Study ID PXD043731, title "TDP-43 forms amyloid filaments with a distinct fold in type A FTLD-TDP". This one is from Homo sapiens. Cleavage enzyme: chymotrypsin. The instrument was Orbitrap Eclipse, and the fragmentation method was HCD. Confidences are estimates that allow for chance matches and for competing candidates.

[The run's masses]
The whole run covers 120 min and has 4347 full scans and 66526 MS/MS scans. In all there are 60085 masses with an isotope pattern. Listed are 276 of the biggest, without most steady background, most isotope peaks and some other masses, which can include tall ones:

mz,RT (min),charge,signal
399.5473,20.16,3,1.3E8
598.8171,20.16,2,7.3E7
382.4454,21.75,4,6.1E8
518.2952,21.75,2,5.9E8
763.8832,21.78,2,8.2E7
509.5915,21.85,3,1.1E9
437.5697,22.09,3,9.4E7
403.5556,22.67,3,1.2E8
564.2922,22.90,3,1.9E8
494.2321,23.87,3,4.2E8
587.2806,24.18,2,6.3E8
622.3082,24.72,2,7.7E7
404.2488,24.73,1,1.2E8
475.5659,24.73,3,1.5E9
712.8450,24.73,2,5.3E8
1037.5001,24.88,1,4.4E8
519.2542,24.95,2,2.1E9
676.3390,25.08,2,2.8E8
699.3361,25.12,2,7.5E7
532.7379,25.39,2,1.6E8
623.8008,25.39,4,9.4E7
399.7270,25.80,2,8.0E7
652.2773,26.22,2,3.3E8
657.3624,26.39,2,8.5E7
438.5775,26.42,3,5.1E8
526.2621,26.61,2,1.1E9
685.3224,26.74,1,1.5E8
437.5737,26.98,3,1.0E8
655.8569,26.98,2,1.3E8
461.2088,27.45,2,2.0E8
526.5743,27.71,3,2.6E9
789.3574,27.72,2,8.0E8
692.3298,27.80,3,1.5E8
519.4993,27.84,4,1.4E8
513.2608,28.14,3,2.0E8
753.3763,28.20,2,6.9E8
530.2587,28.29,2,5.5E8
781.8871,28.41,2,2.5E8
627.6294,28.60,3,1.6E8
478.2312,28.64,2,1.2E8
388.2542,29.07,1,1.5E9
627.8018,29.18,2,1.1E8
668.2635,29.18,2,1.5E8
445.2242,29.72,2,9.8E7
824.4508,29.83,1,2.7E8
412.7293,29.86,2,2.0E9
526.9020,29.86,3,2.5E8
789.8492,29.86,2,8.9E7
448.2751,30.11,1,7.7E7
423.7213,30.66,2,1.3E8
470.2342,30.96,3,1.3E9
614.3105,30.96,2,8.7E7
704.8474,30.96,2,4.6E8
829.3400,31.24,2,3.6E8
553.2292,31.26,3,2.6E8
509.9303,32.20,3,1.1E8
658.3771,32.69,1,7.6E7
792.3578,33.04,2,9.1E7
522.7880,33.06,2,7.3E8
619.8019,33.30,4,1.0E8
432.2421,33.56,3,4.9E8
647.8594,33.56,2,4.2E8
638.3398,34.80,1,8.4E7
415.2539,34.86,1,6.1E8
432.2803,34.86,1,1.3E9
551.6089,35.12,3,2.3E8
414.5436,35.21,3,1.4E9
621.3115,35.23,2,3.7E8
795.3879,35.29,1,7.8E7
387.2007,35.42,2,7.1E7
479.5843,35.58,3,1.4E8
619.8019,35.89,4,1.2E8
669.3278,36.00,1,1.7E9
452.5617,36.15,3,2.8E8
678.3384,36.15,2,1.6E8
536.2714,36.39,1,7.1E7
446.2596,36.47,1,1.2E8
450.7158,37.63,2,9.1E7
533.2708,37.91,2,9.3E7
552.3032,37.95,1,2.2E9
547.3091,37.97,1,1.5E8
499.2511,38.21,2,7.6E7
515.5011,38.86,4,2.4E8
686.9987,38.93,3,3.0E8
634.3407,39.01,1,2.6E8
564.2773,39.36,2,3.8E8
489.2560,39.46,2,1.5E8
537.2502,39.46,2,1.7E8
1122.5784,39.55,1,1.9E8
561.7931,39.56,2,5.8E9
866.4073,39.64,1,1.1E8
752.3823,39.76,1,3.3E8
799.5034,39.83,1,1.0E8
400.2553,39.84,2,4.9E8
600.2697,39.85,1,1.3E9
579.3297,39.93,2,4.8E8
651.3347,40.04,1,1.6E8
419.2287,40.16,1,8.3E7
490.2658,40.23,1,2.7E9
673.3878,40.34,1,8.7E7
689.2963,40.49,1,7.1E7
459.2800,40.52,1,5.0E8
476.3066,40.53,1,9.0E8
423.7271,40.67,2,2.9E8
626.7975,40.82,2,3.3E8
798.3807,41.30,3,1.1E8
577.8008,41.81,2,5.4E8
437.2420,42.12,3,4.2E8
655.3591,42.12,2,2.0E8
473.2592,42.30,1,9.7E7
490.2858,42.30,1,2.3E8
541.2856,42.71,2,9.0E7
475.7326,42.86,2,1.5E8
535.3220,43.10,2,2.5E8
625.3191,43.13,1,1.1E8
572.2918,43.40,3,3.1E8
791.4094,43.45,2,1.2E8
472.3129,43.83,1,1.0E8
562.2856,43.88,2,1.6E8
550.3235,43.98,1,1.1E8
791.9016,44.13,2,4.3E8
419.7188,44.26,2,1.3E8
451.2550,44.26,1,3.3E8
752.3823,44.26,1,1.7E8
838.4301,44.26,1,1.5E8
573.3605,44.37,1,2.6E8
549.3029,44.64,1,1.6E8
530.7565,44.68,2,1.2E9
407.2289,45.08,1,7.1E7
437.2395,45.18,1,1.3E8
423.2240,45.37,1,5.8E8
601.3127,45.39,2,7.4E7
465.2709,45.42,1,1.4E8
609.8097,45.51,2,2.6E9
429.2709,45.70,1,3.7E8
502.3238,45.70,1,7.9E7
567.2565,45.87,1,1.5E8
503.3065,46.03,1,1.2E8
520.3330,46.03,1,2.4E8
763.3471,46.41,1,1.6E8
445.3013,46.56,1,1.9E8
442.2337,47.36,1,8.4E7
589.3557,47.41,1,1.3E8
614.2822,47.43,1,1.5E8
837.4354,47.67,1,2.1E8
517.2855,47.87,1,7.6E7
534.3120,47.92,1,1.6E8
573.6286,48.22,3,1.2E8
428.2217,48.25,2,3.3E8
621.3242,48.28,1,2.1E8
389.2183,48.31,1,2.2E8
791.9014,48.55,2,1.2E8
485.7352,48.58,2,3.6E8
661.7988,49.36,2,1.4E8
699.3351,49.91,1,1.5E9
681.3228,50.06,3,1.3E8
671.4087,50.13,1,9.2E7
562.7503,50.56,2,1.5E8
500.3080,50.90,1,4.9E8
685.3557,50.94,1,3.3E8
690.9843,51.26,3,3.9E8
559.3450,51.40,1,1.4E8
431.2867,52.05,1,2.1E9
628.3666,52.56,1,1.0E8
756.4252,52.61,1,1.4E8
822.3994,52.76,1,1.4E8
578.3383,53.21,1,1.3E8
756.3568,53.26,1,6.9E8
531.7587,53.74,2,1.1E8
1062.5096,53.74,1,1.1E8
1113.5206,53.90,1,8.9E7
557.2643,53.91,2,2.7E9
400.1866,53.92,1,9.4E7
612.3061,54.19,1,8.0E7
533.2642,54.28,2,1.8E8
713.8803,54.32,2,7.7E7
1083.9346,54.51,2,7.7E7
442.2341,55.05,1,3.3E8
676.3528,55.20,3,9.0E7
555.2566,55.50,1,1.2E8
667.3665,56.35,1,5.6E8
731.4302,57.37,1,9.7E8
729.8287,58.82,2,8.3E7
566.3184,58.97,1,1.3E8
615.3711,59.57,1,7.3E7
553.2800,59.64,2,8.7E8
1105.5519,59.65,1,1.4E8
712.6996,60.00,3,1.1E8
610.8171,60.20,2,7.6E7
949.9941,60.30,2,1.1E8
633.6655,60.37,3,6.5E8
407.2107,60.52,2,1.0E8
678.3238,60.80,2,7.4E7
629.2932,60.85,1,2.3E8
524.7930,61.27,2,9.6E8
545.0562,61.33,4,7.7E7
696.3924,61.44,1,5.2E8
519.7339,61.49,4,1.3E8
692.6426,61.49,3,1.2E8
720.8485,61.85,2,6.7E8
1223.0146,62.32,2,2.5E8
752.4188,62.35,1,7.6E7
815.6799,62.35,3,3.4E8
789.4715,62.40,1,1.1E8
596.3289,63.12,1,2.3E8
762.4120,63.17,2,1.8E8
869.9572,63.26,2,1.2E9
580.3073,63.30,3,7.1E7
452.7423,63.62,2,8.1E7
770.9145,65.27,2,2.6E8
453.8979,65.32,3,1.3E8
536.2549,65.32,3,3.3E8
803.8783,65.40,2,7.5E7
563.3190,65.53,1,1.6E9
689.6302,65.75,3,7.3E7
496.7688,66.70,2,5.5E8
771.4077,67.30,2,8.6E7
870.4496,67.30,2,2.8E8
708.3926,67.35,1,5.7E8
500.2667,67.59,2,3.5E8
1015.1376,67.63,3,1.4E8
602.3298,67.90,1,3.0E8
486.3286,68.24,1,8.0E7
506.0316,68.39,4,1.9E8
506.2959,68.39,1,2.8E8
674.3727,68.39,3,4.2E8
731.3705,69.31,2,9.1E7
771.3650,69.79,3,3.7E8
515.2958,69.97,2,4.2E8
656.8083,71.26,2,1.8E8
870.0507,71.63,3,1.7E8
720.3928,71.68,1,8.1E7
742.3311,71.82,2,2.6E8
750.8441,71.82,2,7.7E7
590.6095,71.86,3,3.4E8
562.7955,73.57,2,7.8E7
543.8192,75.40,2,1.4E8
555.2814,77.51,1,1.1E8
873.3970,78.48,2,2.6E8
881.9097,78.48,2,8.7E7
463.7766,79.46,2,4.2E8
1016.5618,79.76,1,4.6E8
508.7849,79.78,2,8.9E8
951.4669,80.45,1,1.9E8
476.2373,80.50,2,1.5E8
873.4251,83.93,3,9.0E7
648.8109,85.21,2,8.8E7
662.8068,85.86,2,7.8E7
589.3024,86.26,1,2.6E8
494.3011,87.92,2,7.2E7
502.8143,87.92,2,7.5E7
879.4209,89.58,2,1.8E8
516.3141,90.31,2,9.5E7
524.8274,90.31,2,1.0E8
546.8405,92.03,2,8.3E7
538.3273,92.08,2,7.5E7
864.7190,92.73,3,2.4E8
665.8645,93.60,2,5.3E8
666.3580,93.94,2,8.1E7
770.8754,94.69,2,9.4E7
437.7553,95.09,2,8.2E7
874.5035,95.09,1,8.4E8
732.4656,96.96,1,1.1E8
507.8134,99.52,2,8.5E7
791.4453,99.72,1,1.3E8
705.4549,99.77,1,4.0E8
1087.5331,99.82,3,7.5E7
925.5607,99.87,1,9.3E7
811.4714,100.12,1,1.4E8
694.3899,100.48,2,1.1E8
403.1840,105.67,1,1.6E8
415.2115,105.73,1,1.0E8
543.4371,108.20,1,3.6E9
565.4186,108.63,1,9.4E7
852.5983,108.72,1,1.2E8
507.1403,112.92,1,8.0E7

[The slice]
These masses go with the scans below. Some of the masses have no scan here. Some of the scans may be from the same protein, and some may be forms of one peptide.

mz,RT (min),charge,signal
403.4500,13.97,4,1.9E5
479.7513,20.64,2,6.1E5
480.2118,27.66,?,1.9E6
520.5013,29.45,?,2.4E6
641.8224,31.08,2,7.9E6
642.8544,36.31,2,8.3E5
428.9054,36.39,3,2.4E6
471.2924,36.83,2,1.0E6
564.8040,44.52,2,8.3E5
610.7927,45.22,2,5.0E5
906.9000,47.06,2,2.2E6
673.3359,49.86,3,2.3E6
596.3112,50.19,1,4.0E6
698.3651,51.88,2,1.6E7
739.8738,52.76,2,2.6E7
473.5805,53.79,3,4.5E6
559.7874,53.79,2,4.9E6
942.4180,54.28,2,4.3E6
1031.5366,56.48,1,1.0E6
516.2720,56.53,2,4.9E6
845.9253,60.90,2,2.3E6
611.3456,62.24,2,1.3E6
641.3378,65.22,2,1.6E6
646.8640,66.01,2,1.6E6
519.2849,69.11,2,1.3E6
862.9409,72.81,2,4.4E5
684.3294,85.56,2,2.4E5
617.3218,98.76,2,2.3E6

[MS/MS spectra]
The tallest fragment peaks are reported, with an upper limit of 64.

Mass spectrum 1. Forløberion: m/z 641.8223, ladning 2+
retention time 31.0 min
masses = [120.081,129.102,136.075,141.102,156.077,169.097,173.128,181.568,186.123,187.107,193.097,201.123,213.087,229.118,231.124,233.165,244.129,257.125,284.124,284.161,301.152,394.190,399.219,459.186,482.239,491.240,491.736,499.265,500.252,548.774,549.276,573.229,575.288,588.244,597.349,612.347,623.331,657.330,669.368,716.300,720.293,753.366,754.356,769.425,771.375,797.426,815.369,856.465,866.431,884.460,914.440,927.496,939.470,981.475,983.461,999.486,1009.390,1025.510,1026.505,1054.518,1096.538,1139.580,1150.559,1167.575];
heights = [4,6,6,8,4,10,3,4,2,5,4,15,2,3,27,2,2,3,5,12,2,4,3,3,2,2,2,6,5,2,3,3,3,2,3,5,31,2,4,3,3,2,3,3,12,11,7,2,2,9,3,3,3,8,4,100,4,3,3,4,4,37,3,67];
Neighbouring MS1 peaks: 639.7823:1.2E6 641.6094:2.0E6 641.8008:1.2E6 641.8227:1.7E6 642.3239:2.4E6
Assigned peaks: 187.107 y(2); 284.161 y(3); 229.118 b(2); 499.265 b(4); 612.347 b(5); 669.368 b(6); 797.426 b(7); 399.219 b(7)^2; 884.460 b(8); 999.486 b(9); 500.252 b(9)^2; 1096.538 b(10); 548.774 b(10)^2; 1167.575 b(11); 169.097 y(2)-H2O; 482.239 b(4)-NH3; 981.475 b(9)-H2O; 491.240 b(9)-H2O^2; 491.736 b(9)-NH3^2; 1150.559 b(11)-NH3; 575.288 b(11)-H2O^2; 201.123 a(2); 856.465 a(8); 1139.580 a(11); 213.087 internal DP; 284.124 internal DPA; 549.276 b(10)^2 M+1
Ranked matches:
#1 DINRLGQSDPAP [99%]
Source protein: Transketolase (TKT, P29401)

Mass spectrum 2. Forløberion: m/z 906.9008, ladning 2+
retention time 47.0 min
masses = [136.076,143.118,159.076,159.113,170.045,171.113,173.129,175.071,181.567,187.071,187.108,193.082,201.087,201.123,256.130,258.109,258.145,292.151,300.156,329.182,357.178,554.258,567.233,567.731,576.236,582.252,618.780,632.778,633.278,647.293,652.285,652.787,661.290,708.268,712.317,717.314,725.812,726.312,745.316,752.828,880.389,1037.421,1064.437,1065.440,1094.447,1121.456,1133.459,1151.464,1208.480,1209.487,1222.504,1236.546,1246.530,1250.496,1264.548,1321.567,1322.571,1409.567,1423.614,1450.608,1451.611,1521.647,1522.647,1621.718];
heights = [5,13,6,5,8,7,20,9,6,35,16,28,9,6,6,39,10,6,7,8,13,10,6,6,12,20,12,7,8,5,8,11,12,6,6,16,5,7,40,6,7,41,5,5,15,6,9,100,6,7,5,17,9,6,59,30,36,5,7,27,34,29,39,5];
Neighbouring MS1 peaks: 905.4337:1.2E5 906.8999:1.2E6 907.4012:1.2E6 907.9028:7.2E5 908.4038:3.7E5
Assigned peaks: 193.082 y(2); 292.151 y(3); 201.123 b(2); 582.252 b(5); 745.316 b(6); 1037.421 b(8); 1094.447 b(9); 1151.464 b(10); 576.236 b(10)^2; 1264.548 b(11); 632.778 b(11)^2; 1321.567 b(12); 661.290 b(12)^2; 1450.608 b(13); 725.812 b(13)^2; 1521.647 b(14); 175.071 y(2)-H2O; 1133.459 b(10)-H2O; 567.233 b(10)-H2O^2; 1246.530 b(11)-H2O; 652.285 b(12)-H2O^2; 173.129 a(2); 554.258 a(5); 1236.546 a(11); 143.118 internal GI-CO; 159.076 internal EG-CO; 159.113 internal VS-CO; 171.113 internal GI; 187.071 internal EG; 187.108 internal VS; 201.087 internal EA; 258.109 internal GEA; 258.145 internal AVS; 300.156 internal IGE; 357.178 internal EGGI; 136.076 immonium Y; 567.731 b(10)-H2O^2 M+1; 633.278 b(11)^2 M+1; 652.787 b(12)-H2O^2 M+1; 726.312 b(13)^2 M+1; 1322.571 b(12) M+1; 1451.611 b(13) M+1; 1522.647 b(14) M+1
Ranked matches:
#1 TVEDHYYEGGIGEAVSS [99%]
Source protein: Transketolase (TKT, P29401)

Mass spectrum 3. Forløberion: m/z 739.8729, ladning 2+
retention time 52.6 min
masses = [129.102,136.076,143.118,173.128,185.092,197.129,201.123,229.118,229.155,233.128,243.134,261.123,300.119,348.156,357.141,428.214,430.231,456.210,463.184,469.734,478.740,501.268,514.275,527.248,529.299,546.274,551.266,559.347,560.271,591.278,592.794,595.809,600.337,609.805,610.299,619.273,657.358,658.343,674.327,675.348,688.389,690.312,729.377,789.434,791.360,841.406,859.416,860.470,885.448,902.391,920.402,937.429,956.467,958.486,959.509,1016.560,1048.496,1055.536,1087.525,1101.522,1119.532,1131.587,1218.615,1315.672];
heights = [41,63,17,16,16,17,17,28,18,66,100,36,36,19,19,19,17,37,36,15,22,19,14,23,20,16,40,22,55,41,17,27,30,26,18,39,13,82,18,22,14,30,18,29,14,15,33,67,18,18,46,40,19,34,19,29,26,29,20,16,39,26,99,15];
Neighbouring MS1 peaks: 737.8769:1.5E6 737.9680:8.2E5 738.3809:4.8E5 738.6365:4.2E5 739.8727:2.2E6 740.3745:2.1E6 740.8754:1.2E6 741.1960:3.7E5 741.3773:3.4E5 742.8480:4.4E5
Assigned peaks: 559.347 y(5); 688.389 y(6); 789.434 y(7); 860.470 y(8); 1016.560 y(10); 1131.587 y(11); 1315.672 y(13); 658.343 y(13)^2; 261.123 b(2); 348.156 b(3); 463.184 b(4); 619.273 b(6); 690.312 b(7); 791.360 b(8); 920.402 b(9); 1048.496 b(10); 1119.532 b(11); 560.271 b(11)^2; 609.805 b(12)^2; 674.327 b(13)^2; 243.134 y(2)-H2O; 902.391 b(9)-H2O; 1101.522 b(11)-H2O; 551.266 b(11)-H2O^2; 233.128 a(2); 591.278 a(6); 185.092 internal PS; 201.123 internal VE-CO; 229.118 internal VE; 300.119 internal PSD; 357.141 internal PSDG; 430.231 internal ATEK; 456.210 internal PSDGV; 527.248 internal PSDGVA; 136.076 immonium Y
Ranked matches:
#1 YPSDGVATEKAVEL [99%]
Source protein: Transketolase (TKT, P29401)

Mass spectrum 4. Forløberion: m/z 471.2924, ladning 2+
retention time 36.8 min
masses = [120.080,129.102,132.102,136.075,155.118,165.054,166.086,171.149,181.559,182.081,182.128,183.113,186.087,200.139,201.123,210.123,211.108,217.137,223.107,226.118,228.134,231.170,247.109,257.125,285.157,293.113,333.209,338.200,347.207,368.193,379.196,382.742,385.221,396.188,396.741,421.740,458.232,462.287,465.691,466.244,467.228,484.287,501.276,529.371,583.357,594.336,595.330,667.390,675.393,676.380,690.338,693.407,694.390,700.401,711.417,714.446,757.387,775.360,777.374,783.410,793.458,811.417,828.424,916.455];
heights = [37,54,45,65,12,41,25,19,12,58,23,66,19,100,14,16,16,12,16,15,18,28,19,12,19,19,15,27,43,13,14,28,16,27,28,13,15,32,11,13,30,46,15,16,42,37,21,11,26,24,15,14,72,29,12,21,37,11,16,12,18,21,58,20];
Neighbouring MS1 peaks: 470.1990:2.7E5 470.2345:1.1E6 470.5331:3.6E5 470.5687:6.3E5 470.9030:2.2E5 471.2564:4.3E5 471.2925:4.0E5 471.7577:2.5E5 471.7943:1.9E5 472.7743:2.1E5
Assigned peaks: 132.102 y(1); 231.170 y(2); 529.371 y(5); 714.446 y(7); 228.134 b(2); 285.157 b(3); 711.417 b(7); 210.123 b(2)-H2O; 211.108 b(2)-NH3; 396.188 b(4)-NH3; 466.244 b(5)-H2O; 467.228 b(5)-NH3; 594.336 b(6)-H2O; 693.407 b(7)-H2O; 694.390 b(7)-NH3; 347.207 b(7)-H2O^2; 793.458 b(8)-NH3; 396.741 b(8)-H2O^2; 200.139 a(2); 462.287 parent-H2O^2; 257.125 internal GQA; 385.221 internal GQAK
Ranked matches:
#1 QVGQAKVVL [99%]
Source protein: Transketolase (TKT, P29401)

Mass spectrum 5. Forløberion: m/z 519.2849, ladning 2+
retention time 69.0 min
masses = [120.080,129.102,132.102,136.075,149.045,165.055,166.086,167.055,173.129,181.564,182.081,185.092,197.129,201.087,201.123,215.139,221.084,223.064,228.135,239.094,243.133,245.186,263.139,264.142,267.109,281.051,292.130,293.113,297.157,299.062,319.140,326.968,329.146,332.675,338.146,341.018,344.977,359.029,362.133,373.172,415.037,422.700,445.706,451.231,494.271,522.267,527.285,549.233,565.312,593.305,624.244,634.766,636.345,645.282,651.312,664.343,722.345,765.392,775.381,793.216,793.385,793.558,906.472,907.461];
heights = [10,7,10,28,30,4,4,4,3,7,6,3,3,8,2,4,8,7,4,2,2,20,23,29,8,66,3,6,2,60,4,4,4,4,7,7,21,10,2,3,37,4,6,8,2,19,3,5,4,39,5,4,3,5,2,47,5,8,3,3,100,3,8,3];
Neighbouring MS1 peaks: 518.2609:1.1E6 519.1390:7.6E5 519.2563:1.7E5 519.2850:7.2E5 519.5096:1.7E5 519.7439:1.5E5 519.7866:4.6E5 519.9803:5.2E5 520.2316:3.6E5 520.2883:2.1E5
Assigned peaks: 132.102 y(1); 245.186 y(2); 267.109 b(2); 338.146 b(3); 451.231 b(4); 522.267 b(5); 593.305 b(6); 297.157 b(6)^2; 664.343 b(7); 332.675 b(7)^2; 793.385 b(8); 906.472 b(9); 775.381 b(8)-H2O; 494.271 a(5); 565.312 a(6); 636.345 a(7); 765.392 a(8)
Ranked matches:
#1 HEALAAAELL [99%]
Source protein: Transketolase (TKT, P29401)

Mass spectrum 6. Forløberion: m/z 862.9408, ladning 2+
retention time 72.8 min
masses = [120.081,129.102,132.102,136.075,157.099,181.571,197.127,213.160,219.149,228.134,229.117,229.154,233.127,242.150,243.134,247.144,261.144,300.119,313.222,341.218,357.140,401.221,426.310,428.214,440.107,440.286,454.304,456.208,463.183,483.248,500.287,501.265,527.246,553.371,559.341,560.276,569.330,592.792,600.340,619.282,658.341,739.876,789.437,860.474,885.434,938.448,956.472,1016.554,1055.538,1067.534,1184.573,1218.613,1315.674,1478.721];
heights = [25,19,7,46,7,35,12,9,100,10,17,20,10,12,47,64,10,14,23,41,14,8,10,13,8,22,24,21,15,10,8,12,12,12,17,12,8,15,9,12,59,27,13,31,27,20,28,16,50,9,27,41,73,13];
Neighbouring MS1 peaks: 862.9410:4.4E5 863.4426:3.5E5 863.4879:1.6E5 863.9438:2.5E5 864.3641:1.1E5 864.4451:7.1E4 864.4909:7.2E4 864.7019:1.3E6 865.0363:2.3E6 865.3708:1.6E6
Compared with scan 3, this peptide measures about 246.14 Da heavier. The peaks in common include scan 3's y(5), y(7), y(8), y(10), y(13) and y(13)^2.
Assigned peaks: 132.102 y(1); 261.144 y(2); 559.341 y(5); 789.437 y(7); 860.474 y(8); 1016.554 y(10); 1218.613 y(12); 1315.674 y(13); 658.341 y(13)^2; 1478.721 y(14); 739.876 y(14)^2; 247.144 b(2); 243.134 y(2)-H2O; 219.149 a(2); 129.102 internal GV-CO; 157.099 internal GV; 228.134 internal GVA; 229.117 internal VE; 300.119 internal PSD; 357.140 internal PSDG; 456.208 internal PSDGV; 463.183 internal YPSD; 527.246 internal PSDGVA; 120.081 immonium F; 136.075 immonium Y
Ranked matches:
#1 VFYPSDGVATEKAVEL [99%]
Source protein: Transketolase (TKT, P29401)

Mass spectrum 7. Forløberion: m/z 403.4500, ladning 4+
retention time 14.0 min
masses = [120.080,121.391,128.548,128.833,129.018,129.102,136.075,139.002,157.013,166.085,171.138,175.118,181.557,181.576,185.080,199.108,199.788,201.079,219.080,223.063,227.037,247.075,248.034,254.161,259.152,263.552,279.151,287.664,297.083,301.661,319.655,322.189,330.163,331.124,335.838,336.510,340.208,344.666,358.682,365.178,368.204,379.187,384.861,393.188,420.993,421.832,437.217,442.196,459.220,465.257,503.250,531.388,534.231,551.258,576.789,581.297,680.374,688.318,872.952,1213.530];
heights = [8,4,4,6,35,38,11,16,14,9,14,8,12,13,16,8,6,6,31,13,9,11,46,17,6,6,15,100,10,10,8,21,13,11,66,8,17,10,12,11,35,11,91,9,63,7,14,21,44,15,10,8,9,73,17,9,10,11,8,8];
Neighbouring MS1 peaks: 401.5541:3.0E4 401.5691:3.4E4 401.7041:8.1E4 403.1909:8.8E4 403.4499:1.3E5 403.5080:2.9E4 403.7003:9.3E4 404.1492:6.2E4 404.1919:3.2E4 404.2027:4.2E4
Assigned peaks: 166.085 y(1); 322.189 y(2); 437.217 y(3); 551.258 y(4); 688.318 y(5); 344.666 y(5)^2; 393.188 y(6)^2; 576.789 y(9)^2; 384.861 y(9)^3; 459.220 b(4); 534.231 y(4)-NH3; 199.108 b(2)-NH3; 442.196 b(4)-NH3; 331.124 internal SQD; 368.204 internal PRN; 465.257 internal PRNP; 120.080 immonium F
Ranked matches:
#1 KSQDPRNPHNDRF [99%]
Source protein: Transketolase (TKT, P29401)

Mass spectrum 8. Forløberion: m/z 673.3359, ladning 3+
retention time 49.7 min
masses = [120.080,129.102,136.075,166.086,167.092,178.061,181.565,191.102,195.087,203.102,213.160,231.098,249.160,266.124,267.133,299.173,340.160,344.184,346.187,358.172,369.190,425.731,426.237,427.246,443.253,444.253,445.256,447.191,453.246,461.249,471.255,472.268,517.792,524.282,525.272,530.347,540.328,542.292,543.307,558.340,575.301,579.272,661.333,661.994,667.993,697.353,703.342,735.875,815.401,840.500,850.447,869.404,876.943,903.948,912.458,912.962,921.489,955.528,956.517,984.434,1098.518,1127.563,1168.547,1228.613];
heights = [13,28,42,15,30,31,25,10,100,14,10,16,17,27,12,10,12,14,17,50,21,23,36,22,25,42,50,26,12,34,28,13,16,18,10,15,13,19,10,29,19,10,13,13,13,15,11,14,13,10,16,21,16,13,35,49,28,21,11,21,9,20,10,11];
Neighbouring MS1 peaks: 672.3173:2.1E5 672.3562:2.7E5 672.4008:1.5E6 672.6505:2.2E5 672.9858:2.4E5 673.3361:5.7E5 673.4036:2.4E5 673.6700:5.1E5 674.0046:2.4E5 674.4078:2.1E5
Assigned peaks: 166.086 y(1); 267.133 y(2); 697.353 y(6); 869.404 y(8); 984.434 y(9); 1168.547 y(11); 876.943 y(16)^2; 912.458 y(17)^2; 195.087 b(2); 266.124 b(3); 369.190 b(7)^2; 850.447 b(8); 425.731 b(8)^2; 921.489 b(9); 461.249 b(9)^2; 517.792 b(10)^2; 575.301 b(11)^2; 661.333 b(13)^2; 579.272 y(5)-NH3; 903.948 y(17)-NH3^2; 703.342 b(14)-NH3^2; 167.092 a(2); 120.080 immonium F; 912.962 y(17)^2 M+1
Ranked matches:
#1 GHASDRIIALDGDTKNSTF [99%]
Source protein: Transketolase (TKT, P29401)

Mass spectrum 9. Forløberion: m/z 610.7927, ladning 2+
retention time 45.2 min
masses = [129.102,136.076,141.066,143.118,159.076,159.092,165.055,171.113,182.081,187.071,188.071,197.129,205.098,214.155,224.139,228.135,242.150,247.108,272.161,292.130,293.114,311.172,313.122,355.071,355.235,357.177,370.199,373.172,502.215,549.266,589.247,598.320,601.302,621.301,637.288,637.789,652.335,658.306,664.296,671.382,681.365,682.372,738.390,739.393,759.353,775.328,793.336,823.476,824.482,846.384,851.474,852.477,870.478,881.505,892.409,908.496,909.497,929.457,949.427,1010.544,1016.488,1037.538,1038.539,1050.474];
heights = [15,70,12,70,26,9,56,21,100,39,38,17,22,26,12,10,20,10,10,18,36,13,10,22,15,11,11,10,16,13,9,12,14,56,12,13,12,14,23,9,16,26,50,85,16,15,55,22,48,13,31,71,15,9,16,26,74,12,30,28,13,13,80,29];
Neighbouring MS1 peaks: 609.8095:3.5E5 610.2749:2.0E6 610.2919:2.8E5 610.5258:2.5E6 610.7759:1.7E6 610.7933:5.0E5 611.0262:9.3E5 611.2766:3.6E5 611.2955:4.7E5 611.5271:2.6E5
Assigned peaks: 205.098 y(1); 292.130 y(2); 549.266 y(4); 664.296 y(5); 793.336 y(6); 892.409 y(7); 949.427 y(8); 1050.474 y(9); 171.113 b(2); 272.161 b(3); 929.457 b(9); 1016.488 b(10); 775.328 y(6)-H2O; 311.172 b(4)-H2O; 143.118 a(2); 373.172 internal EDK; 502.215 internal EDKE; 159.092 immonium W
Ranked matches:
#1 GITGVEDKESW [99%]
Source protein: Transketolase (TKT, P29401)

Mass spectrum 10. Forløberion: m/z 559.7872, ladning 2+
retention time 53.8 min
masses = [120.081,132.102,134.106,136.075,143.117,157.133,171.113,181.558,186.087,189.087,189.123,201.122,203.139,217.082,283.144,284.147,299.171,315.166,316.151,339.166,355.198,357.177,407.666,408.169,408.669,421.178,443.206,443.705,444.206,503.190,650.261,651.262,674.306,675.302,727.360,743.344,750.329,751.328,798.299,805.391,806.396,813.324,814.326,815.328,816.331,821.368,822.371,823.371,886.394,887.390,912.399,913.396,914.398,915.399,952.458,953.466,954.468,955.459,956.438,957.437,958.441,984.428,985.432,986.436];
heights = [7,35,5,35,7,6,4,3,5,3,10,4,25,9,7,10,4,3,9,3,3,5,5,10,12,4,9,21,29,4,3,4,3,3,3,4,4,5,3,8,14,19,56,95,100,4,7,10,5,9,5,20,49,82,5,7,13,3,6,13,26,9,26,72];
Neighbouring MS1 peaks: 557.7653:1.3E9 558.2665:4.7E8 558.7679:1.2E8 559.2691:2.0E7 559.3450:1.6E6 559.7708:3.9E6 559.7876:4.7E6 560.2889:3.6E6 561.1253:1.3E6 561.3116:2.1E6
Assigned peaks: 132.102 y(1); 189.123 y(2); 217.082 b(2); 316.151 b(3); 171.113 y(2)-H2O; 299.171 y(3)-H2O; 357.177 y(4)-NH3; 727.360 b(8)-H2O; 189.087 a(2)
Ranked matches:
#1 TDVATGSLGQGL [45%]
Source protein: Transketolase (TKT, P29401), if the peptide is right

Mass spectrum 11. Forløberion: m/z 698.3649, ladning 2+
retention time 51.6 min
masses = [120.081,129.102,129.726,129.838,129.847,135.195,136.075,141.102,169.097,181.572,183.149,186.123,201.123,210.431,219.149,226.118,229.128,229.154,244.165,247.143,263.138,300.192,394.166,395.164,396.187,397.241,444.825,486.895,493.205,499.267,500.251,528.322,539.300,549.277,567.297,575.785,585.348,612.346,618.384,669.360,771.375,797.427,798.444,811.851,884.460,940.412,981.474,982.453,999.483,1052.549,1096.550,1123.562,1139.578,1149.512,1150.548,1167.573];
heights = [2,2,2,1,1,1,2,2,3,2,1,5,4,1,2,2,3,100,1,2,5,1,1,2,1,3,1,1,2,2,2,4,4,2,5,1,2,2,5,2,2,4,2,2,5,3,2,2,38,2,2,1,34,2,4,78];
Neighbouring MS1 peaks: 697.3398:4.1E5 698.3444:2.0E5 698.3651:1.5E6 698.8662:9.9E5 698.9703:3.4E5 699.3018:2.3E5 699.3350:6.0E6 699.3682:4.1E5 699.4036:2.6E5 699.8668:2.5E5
Relative to scan 1, the neutral mass is about 113.09 Da heavier. Shared peaks include scan 1's b(5), b(6), b(7), b(8), b(9), b(9)^2, b(10) and b(11). Shifted by that mass: scan 1's y(2) to 300.192 (y(3) here), y(3) to 397.241 (y(4) here).
Assigned peaks: 229.154 y(2); 300.192 y(3); 397.241 y(4); 499.267 b(4); 612.346 b(5); 669.360 b(6); 797.427 b(7); 884.460 b(8); 999.483 b(9); 500.251 b(9)^2; 1096.550 b(10); 1167.573 b(11); 981.474 b(9)-H2O; 982.453 b(9)-NH3; 1150.548 b(11)-NH3; 575.785 b(11)-NH3^2; 201.123 a(2); 1139.578 a(11); 141.102 internal PA-CO; 169.097 internal PA
Ranked matches:
#1 DINRLGQSDPAPL [99%]
Source protein: Transketolase (TKT, P29401)

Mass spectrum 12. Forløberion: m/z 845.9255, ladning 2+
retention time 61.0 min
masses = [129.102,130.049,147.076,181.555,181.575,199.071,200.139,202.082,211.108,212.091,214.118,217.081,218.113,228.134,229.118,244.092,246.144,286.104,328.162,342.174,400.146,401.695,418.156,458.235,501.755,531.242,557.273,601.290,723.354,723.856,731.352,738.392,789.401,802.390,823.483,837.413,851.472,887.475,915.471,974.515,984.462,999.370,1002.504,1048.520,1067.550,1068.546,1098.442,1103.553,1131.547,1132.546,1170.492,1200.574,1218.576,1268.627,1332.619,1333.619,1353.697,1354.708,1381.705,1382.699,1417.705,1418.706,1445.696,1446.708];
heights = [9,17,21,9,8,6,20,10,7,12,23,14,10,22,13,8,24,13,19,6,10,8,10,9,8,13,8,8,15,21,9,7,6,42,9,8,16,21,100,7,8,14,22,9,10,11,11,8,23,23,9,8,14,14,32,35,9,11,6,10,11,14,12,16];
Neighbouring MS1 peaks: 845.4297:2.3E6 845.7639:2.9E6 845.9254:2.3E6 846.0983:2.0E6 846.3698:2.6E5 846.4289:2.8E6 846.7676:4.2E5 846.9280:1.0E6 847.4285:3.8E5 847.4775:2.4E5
Assigned peaks: 246.144 y(2); 244.092 b(2); 731.352 b(6); 802.390 b(7); 401.695 b(7)^2; 915.471 b(8); 458.235 b(8)^2; 1002.504 b(9); 501.755 b(9)^2; 1131.547 b(10); 1218.576 b(11); 1332.619 b(12); 1445.696 b(13); 723.354 b(13)^2; 228.134 y(2)-H2O; 229.118 y(2)-NH3; 738.392 b(7)-CH4SO; 851.472 b(8)-CH4SO; 1067.550 b(10)-CH4SO; 557.273 b(10)-H2O^2; 1200.574 b(11)-H2O; 1268.627 b(12)-CH4SO; 1381.705 b(13)-CH4SO; 887.475 a(8); 1103.553 a(10); 1417.705 a(13); 837.413 parent-NH3^2; 342.174 internal NIN; 418.156 internal SESN; 723.856 b(13)^2 M+1; 1068.546 b(10)-CH4SO M+1; 1132.546 b(10) M+1; 1333.619 b(12) M+1; 1382.699 b(13)-CH4SO M+1; 1418.706 a(13) M+1; 1446.708 b(13) M+1
Ranked matches:
#1 DQIRM[+15.9949]AAISESNINL [99%]
Source protein: Transketolase (TKT, P29401)

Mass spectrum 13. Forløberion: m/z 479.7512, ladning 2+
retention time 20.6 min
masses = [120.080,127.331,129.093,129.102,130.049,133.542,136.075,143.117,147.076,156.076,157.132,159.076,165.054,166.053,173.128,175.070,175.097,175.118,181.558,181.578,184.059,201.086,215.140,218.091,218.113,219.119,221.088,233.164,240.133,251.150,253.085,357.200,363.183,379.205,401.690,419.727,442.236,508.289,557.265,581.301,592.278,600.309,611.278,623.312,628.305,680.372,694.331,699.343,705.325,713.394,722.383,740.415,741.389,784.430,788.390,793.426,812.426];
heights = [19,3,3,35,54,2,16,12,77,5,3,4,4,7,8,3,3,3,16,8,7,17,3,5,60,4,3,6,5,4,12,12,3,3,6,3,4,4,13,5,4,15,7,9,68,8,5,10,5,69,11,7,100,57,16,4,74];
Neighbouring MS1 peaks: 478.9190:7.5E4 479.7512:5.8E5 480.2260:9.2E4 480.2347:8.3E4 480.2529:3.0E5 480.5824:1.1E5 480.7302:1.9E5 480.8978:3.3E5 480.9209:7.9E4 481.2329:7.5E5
Assigned peaks: 147.076 y(1); 218.113 y(2); 788.390 y(7); 442.236 b(4); 557.265 b(5); 628.305 b(6); 741.389 b(7); 812.426 b(8); 130.049 y(1)-NH3; 201.086 y(2)-NH3; 611.278 b(6)-NH3; 143.117 a(2); 600.309 a(6); 713.394 a(7); 784.430 a(8)
Ranked matches:
#1 GIDRDAIAQ [99%]
Source protein: Transketolase (TKT, P29401)

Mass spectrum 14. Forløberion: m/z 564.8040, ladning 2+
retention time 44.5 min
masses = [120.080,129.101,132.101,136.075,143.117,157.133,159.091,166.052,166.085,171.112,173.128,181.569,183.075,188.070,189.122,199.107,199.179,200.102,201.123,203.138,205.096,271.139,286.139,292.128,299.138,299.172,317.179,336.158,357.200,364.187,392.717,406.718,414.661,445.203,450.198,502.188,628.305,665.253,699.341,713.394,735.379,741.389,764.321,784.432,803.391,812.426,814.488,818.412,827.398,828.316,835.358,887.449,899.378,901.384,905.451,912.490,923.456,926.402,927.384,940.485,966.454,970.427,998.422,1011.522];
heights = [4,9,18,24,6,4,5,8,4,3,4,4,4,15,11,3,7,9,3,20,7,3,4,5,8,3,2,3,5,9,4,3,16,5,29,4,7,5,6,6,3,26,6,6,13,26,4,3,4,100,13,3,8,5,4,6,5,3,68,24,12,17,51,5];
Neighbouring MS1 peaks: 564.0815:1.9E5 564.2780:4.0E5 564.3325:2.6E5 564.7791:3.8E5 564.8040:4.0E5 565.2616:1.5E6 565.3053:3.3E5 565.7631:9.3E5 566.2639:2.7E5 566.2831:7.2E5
Against scan 13, the neutral mass is about 170.11 Da heavier. Shared peaks include scan 13's b(6), b(7) and b(8). Shifted by that mass: that scan's y(1) to 317.179 (y(3) here).
Assigned peaks: 189.122 y(2); 317.179 y(3); 171.112 b(2); 286.139 b(3); 628.305 b(6); 741.389 b(7); 812.426 b(8); 406.718 b(8)^2; 940.485 b(9); 1011.522 b(10); 299.172 y(3)-H2O; 923.456 b(9)-NH3; 143.117 a(2); 713.394 a(7); 784.432 a(8); 912.490 a(9)
Ranked matches:
#1 GIDRDAIAQAV [99%]
Source protein: Transketolase (TKT, P29401)

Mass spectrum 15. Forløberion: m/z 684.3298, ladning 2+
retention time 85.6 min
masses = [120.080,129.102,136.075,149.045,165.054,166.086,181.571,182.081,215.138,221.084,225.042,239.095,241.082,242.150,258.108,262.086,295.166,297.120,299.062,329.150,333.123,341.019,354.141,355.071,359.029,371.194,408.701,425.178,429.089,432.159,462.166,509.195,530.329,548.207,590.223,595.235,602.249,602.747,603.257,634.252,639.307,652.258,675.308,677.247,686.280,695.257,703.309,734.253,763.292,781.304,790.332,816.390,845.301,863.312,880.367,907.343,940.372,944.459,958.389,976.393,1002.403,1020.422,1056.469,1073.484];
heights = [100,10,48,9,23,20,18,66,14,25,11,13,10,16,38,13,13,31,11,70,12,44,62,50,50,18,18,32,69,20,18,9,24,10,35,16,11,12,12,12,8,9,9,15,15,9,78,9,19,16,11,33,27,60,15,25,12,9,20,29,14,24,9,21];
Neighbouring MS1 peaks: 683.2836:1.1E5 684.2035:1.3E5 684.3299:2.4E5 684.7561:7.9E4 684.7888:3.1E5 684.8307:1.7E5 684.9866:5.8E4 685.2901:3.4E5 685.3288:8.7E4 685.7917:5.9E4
Assigned peaks: 182.081 y(1); 295.166 y(2); 262.086 b(2); 333.123 b(3); 462.166 b(4); 590.223 b(5); 703.309 b(6); 816.390 b(7); 944.459 b(8); 1073.484 b(9); 639.307 b(6)-CH4SO; 686.280 b(6)-NH3; 1056.469 b(9)-NH3; 371.194 internal EQI; 136.075 immonium Y
Ranked matches:
#1 NM[+15.9949]AEQIIQEIY [99%]
Source protein: Transketolase (TKT, P29401)

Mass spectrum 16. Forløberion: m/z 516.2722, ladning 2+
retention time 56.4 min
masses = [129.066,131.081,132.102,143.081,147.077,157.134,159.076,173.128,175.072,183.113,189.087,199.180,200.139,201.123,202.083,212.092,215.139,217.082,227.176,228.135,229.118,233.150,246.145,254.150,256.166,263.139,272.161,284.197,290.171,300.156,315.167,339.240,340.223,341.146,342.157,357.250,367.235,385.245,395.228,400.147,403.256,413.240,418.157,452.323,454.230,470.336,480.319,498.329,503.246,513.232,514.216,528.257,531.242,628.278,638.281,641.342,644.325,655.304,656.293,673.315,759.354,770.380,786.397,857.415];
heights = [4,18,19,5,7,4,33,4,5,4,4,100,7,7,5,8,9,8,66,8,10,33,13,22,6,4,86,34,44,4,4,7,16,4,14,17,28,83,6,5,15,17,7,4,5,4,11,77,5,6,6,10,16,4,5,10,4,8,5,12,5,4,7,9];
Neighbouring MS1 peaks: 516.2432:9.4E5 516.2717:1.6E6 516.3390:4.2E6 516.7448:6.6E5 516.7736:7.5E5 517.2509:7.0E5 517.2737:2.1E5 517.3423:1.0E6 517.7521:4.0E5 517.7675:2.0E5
Against scan 12, the neutral mass is about 659.31 Da lighter. The peaks in common include that scan's y(2). Moved by the same mass: scan 12's b(7) to 143.081 (b(2) here), b(8) to 256.166 (b(3) here), b(12) to 673.315 (b(7) here), b(13) to 786.397 (b(8) here).
Assigned peaks: 132.102 y(1); 246.145 y(2); 143.081 b(2); 256.166 b(3); 673.315 b(7); 786.397 b(8); 228.135 y(2)-H2O; 229.118 y(2)-NH3; 759.354 y(7)-NH3; 454.230 b(5)-H2O; 655.304 b(7)-H2O; 656.293 b(7)-NH3
Ranked matches:
#1 AAISESNINL [90%]
Source protein: Transketolase (TKT, P29401)

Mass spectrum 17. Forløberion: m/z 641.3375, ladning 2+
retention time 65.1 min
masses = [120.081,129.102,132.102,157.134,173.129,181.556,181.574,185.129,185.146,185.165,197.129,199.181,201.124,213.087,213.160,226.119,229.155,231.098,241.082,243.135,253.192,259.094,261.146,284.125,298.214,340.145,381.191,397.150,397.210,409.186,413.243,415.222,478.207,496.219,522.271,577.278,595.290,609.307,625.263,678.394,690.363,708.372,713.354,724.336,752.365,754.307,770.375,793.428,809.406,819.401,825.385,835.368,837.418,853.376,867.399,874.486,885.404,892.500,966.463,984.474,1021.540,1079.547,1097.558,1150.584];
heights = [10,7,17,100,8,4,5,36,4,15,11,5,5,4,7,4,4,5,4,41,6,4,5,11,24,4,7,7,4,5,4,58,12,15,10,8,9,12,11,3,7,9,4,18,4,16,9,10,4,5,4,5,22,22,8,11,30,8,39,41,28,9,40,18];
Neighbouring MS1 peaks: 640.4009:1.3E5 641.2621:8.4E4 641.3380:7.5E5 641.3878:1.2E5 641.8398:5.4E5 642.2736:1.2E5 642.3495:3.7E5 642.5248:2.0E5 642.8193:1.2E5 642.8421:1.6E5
Assigned peaks: 132.102 y(1); 261.146 y(2); 713.354 y(6); 770.375 y(7); 885.404 y(8); 984.474 y(9); 1097.558 y(10); 185.129 b(2); 298.214 b(3); 793.428 b(8); 892.500 b(9); 1021.540 b(10); 1150.584 b(11); 243.135 y(2)-H2O; 752.365 y(7)-H2O; 867.399 y(8)-H2O; 966.463 y(9)-H2O; 1079.547 y(10)-H2O; 874.486 b(9)-H2O; 157.134 a(2); 185.165 internal IV-CO; 213.160 internal IV; 231.098 internal EE-CO; 241.082 internal EE-H2O; 259.094 internal EE; 381.191 internal GHSV; 397.150 internal DGHS; 409.186 internal VDGH
Ranked matches:
#1 AIIVDGHSVEEL [99%]
Source protein: Transketolase (TKT, P29401)

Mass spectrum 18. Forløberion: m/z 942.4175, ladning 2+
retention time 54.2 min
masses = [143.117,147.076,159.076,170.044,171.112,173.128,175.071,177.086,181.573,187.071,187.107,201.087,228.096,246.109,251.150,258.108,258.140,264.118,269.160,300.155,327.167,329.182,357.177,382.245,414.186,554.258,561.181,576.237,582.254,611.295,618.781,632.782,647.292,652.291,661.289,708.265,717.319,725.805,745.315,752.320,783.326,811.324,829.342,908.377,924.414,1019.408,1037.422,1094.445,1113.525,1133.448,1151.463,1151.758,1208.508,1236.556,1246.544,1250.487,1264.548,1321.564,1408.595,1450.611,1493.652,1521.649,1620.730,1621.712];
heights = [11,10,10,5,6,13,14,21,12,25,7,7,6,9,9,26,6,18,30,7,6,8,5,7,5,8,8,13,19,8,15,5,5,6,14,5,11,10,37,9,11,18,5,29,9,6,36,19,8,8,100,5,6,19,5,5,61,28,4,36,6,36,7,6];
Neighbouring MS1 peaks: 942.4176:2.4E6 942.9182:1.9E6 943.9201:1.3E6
Compared with scan 2, the neutral mass is about 71.03 Da heavier. Recurring here: that scan's b(10)^2, b(11), b(11)^2, b(12), b(12)^2, b(13), b(13)^2 and b(14). Shifted by that mass: scan 2's y(2) to 264.118 (y(3) here).
Assigned peaks: 177.086 y(2); 264.118 y(3); 582.254 b(5); 745.315 b(6); 908.377 b(7); 1037.422 b(8); 1094.445 b(9); 1151.463 b(10); 576.237 b(10)^2; 1264.548 b(11); 632.782 b(11)^2; 1321.564 b(12); 661.289 b(12)^2; 1450.611 b(13); 725.805 b(13)^2; 1521.649 b(14); 1620.730 b(15); 159.076 y(2)-H2O; 246.109 y(3)-H2O; 1019.408 b(8)-H2O; 1133.448 b(10)-H2O; 1246.544 b(11)-H2O; 652.291 b(12)-H2O^2; 752.320 b(14)-H2O^2; 173.128 a(2); 554.258 a(5); 717.319 a(6); 1236.556 a(11); 1493.652 a(14); 143.117 internal GI-CO; 147.076 internal SS-CO; 171.112 internal GI; 175.071 internal SS; 187.071 internal EG; 187.107 internal VS; 201.087 internal EA; 258.108 internal GEA; 300.155 internal IGE; 357.177 internal EGGI
Ranked matches:
#1 TVEDHYYEGGIGEAVSSA [99%]
Source protein: Transketolase (TKT, P29401)

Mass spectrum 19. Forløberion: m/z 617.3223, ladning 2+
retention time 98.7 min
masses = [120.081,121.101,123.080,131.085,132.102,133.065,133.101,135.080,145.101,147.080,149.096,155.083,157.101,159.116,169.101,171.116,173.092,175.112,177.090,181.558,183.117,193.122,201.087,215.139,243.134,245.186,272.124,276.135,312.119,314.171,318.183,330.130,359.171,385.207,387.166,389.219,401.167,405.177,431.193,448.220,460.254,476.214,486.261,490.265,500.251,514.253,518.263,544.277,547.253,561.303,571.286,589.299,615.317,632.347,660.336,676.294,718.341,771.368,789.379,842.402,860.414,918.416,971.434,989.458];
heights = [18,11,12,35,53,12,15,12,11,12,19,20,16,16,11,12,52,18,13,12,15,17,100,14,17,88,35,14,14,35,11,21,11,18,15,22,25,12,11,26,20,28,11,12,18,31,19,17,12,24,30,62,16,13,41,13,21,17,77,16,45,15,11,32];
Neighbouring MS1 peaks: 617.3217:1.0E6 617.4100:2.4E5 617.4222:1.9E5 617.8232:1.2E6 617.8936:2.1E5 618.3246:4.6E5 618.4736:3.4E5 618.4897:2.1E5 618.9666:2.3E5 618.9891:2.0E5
Assigned peaks: 132.102 y(1); 245.186 y(2); 201.087 b(2); 272.124 b(3); 476.214 b(5); 589.299 b(6); 660.336 b(7); 789.379 b(8); 860.414 b(9); 989.458 b(10); 571.286 b(6)-H2O; 771.368 b(8)-H2O; 842.402 b(9)-H2O; 173.092 a(2); 448.220 a(5); 561.303 a(6); 215.139 internal EL-CO; 243.134 internal EL; 276.135 internal AGF; 312.119 internal EAE-H2O; 314.171 internal LAE; 318.183 internal GFL; 330.130 internal EAE; 385.207 internal LAEA; 389.219 internal AGFL; 401.167 internal AEAE; 405.177 internal EAGF; 120.081 immonium F
Ranked matches:
#1 AEAGFLAEAELL [99%]
Source protein: Transketolase (TKT, P29401)

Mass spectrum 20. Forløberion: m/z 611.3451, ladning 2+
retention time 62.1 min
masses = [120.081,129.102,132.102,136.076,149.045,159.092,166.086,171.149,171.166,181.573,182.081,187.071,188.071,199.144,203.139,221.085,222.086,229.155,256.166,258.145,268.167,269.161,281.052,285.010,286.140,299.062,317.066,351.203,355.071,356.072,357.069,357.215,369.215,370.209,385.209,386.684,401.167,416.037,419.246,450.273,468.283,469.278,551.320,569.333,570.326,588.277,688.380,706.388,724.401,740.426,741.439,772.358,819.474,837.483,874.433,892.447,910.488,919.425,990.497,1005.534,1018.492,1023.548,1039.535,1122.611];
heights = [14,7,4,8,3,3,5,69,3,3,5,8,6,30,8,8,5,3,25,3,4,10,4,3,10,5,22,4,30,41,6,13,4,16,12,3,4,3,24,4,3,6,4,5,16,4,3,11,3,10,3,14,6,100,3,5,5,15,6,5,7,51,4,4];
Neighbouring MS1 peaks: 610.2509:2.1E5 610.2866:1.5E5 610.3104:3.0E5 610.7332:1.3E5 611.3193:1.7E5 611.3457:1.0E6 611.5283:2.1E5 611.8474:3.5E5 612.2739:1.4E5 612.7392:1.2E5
Assigned peaks: 132.102 y(1); 269.161 y(2); 370.209 y(3); 469.278 y(4); 570.326 y(5); 740.426 y(7); 837.483 y(8); 419.246 y(8)^2; 1023.548 y(10); 1122.611 y(11); 199.144 b(2); 256.166 b(3); 385.209 b(4); 819.474 y(8)-H2O; 1005.534 y(10)-H2O; 171.149 a(2); 357.215 a(4); 187.071 internal GE; 268.167 internal PGI; 286.140 internal VGE; 369.215 internal PGIT; 468.283 internal PGITV; 569.333 internal PGITVT
Ranked matches:
#1 VVGEPGITVTHL [99%]
Source protein: Transketolase (TKT, P29401)

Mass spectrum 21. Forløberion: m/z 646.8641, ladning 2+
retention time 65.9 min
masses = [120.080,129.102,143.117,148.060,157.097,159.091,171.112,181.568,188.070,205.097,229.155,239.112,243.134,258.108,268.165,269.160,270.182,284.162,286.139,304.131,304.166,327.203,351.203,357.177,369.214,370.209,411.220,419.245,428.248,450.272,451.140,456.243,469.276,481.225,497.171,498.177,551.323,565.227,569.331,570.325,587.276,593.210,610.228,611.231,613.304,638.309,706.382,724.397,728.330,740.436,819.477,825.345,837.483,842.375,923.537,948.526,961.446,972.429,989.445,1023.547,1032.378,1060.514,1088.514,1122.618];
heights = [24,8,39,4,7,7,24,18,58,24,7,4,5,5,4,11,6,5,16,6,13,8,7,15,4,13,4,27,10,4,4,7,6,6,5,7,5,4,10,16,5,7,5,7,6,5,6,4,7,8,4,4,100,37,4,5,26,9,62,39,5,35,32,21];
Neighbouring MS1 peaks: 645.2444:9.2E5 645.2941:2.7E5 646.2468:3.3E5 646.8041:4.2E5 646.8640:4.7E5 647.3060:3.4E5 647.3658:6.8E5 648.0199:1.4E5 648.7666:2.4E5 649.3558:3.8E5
Compared with scan 20, this peptide measures about 71.04 Da heavier. The peaks in common include that scan's y(3), y(4), y(5), y(7), y(8), y(8)^2, y(10) and y(11). Moved by the same mass: that scan's b(2) to 270.182 (b(3) here), b(3) to 327.203 (b(4) here), b(4) to 456.243 (b(5) here).
Assigned peaks: 269.160 y(2); 370.209 y(3); 469.276 y(4); 570.325 y(5); 740.436 y(7); 837.483 y(8); 419.245 y(8)^2; 1023.547 y(10); 1122.618 y(11); 171.112 b(2); 270.182 b(3); 327.203 b(4); 456.243 b(5); 819.477 y(8)-H2O; 948.526 y(9)-H2O; 143.117 a(2); 428.248 a(5); 268.165 internal PGI; 286.139 internal VGE; 369.214 internal PGIT; 569.331 internal PGITVT
Ranked matches:
#1 AVVGEPGITVTHL [99%]
Source protein: Transketolase (TKT, P29401)

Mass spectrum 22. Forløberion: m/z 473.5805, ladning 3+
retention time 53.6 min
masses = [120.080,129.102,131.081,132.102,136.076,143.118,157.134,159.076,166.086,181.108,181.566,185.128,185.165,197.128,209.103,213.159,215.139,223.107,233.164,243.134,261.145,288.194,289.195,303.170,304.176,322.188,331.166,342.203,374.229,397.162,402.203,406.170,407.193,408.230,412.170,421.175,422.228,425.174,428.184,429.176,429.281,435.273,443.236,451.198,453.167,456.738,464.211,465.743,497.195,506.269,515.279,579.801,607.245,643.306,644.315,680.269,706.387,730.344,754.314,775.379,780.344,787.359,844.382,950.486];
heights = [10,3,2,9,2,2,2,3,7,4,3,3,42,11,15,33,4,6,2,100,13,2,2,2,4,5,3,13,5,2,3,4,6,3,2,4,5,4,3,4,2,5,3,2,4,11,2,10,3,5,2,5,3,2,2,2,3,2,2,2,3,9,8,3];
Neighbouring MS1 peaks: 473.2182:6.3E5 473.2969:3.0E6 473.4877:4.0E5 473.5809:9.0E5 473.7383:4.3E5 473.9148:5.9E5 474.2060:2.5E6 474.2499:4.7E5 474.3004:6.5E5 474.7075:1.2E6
Compared with scan 17, this peptide measures about 137.06 Da heavier. The peaks in common include scan 17's y(1) and y(2). Shifted by that mass: that scan's b(2) to 322.188 (b(3) here), b(3) to 435.273 (b(4) here).
Assigned peaks: 132.102 y(1); 261.145 y(2); 209.103 b(2); 322.188 b(3); 435.273 b(4); 706.387 b(7); 422.228 b(8)^2; 465.743 b(9)^2; 515.279 b(10)^2; 579.801 b(11)^2; 644.315 b(12)^2; 243.134 y(2)-H2O; 304.176 b(3)-H2O; 456.738 b(9)-H2O^2; 506.269 b(10)-H2O^2; 181.108 a(2); 157.134 internal AI-CO; 185.128 internal AI; 185.165 internal IV-CO; 213.159 internal IV
Ranked matches:
#1 HAIIVDGHSVEEL [99%]
Source protein: Transketolase (TKT, P29401)

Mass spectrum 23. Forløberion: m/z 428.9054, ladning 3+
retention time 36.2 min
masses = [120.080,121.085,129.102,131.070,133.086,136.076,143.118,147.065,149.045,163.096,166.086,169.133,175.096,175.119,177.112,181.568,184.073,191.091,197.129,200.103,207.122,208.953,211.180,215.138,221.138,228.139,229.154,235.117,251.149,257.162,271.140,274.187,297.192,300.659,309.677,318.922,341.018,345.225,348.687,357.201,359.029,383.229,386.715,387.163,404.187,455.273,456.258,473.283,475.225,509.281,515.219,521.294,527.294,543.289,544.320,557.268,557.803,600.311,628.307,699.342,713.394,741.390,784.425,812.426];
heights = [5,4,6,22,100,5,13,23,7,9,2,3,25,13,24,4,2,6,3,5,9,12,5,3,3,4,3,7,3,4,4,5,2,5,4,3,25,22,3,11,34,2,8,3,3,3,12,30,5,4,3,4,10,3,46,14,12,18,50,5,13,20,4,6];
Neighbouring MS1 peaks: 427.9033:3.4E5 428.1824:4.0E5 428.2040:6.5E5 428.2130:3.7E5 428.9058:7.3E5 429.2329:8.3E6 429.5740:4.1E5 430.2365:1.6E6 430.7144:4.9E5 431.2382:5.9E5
Compared with scan 14, this peptide measures about 156.10 Da heavier. The peaks in common include scan 14's b(6), b(7) and b(8). Moved by the same mass: that scan's y(2) to 345.225 (y(3) here), y(3) to 473.283 (y(4) here).
Assigned peaks: 175.119 y(1); 274.187 y(2); 345.225 y(3); 473.283 y(4); 544.320 y(5); 557.803 y(10)^2; 557.268 b(5); 628.307 b(6); 741.390 b(7); 812.426 b(8); 257.162 y(2)-NH3; 455.273 y(4)-H2O; 456.258 y(4)-NH3; 527.294 y(5)-NH3; 143.118 a(2); 600.311 a(6); 713.394 a(7); 271.140 internal AQA; 387.163 internal DRD
Ranked matches:
#1 GIDRDAIAQAVR [99%]
Source protein: Transketolase (TKT, P29401)

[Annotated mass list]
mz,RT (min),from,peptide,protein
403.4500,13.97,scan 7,KSQDPRNPHNDRF,TKT
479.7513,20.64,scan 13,GIDRDAIAQ,TKT
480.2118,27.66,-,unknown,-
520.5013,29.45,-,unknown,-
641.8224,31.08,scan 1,DINRLGQSDPAP,TKT
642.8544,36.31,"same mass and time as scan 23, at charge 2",GIDRDAIAQAVR,TKT
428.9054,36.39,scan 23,GIDRDAIAQAVR,TKT
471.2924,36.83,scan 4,QVGQAKVVL,TKT
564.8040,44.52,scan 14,GIDRDAIAQAV,TKT
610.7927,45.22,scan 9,GITGVEDKESW,TKT
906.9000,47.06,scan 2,TVEDHYYEGGIGEAVSS,TKT
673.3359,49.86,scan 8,GHASDRIIALDGDTKNSTF,TKT
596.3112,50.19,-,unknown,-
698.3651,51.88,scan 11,DINRLGQSDPAPL,TKT
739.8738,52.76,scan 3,YPSDGVATEKAVEL,TKT
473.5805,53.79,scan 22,HAIIVDGHSVEEL,TKT
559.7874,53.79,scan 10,TDVATGSLGQGL (only a guess),"TKT, if the peptide is right"
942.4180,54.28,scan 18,TVEDHYYEGGIGEAVSSA,TKT
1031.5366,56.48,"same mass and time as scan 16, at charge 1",AAISESNINL,TKT
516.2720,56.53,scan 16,AAISESNINL,TKT
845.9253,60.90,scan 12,DQIRM[+15.9949]AAISESNINL,TKT
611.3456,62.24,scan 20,VVGEPGITVTHL,TKT
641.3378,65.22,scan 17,AIIVDGHSVEEL,TKT
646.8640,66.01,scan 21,AVVGEPGITVTHL,TKT
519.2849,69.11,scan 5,HEALAAAELL,TKT
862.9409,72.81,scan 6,VFYPSDGVATEKAVEL,TKT
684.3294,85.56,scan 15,NM[+15.9949]AEQIIQEIY,TKT
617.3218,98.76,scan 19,AEAGFLAEAELL,TKT

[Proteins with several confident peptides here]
- Scans 1, 2, 3, 4, 5, 6, 7, 8, 9, 11, 12, 13, 14, 15, 16, 17, 18, 19, 20, 21, 22 and 23: 22 peptides of Transketolase (TKT, P29401). These scans cover residues 59-71, 87-98, 183-195, 212-224, 247-257, 265-275, 329-347, 398-412, 445-460, 488-496, 513-522, 558-587 and 606-617 of its 623 residues. Scan 10 may belong here too.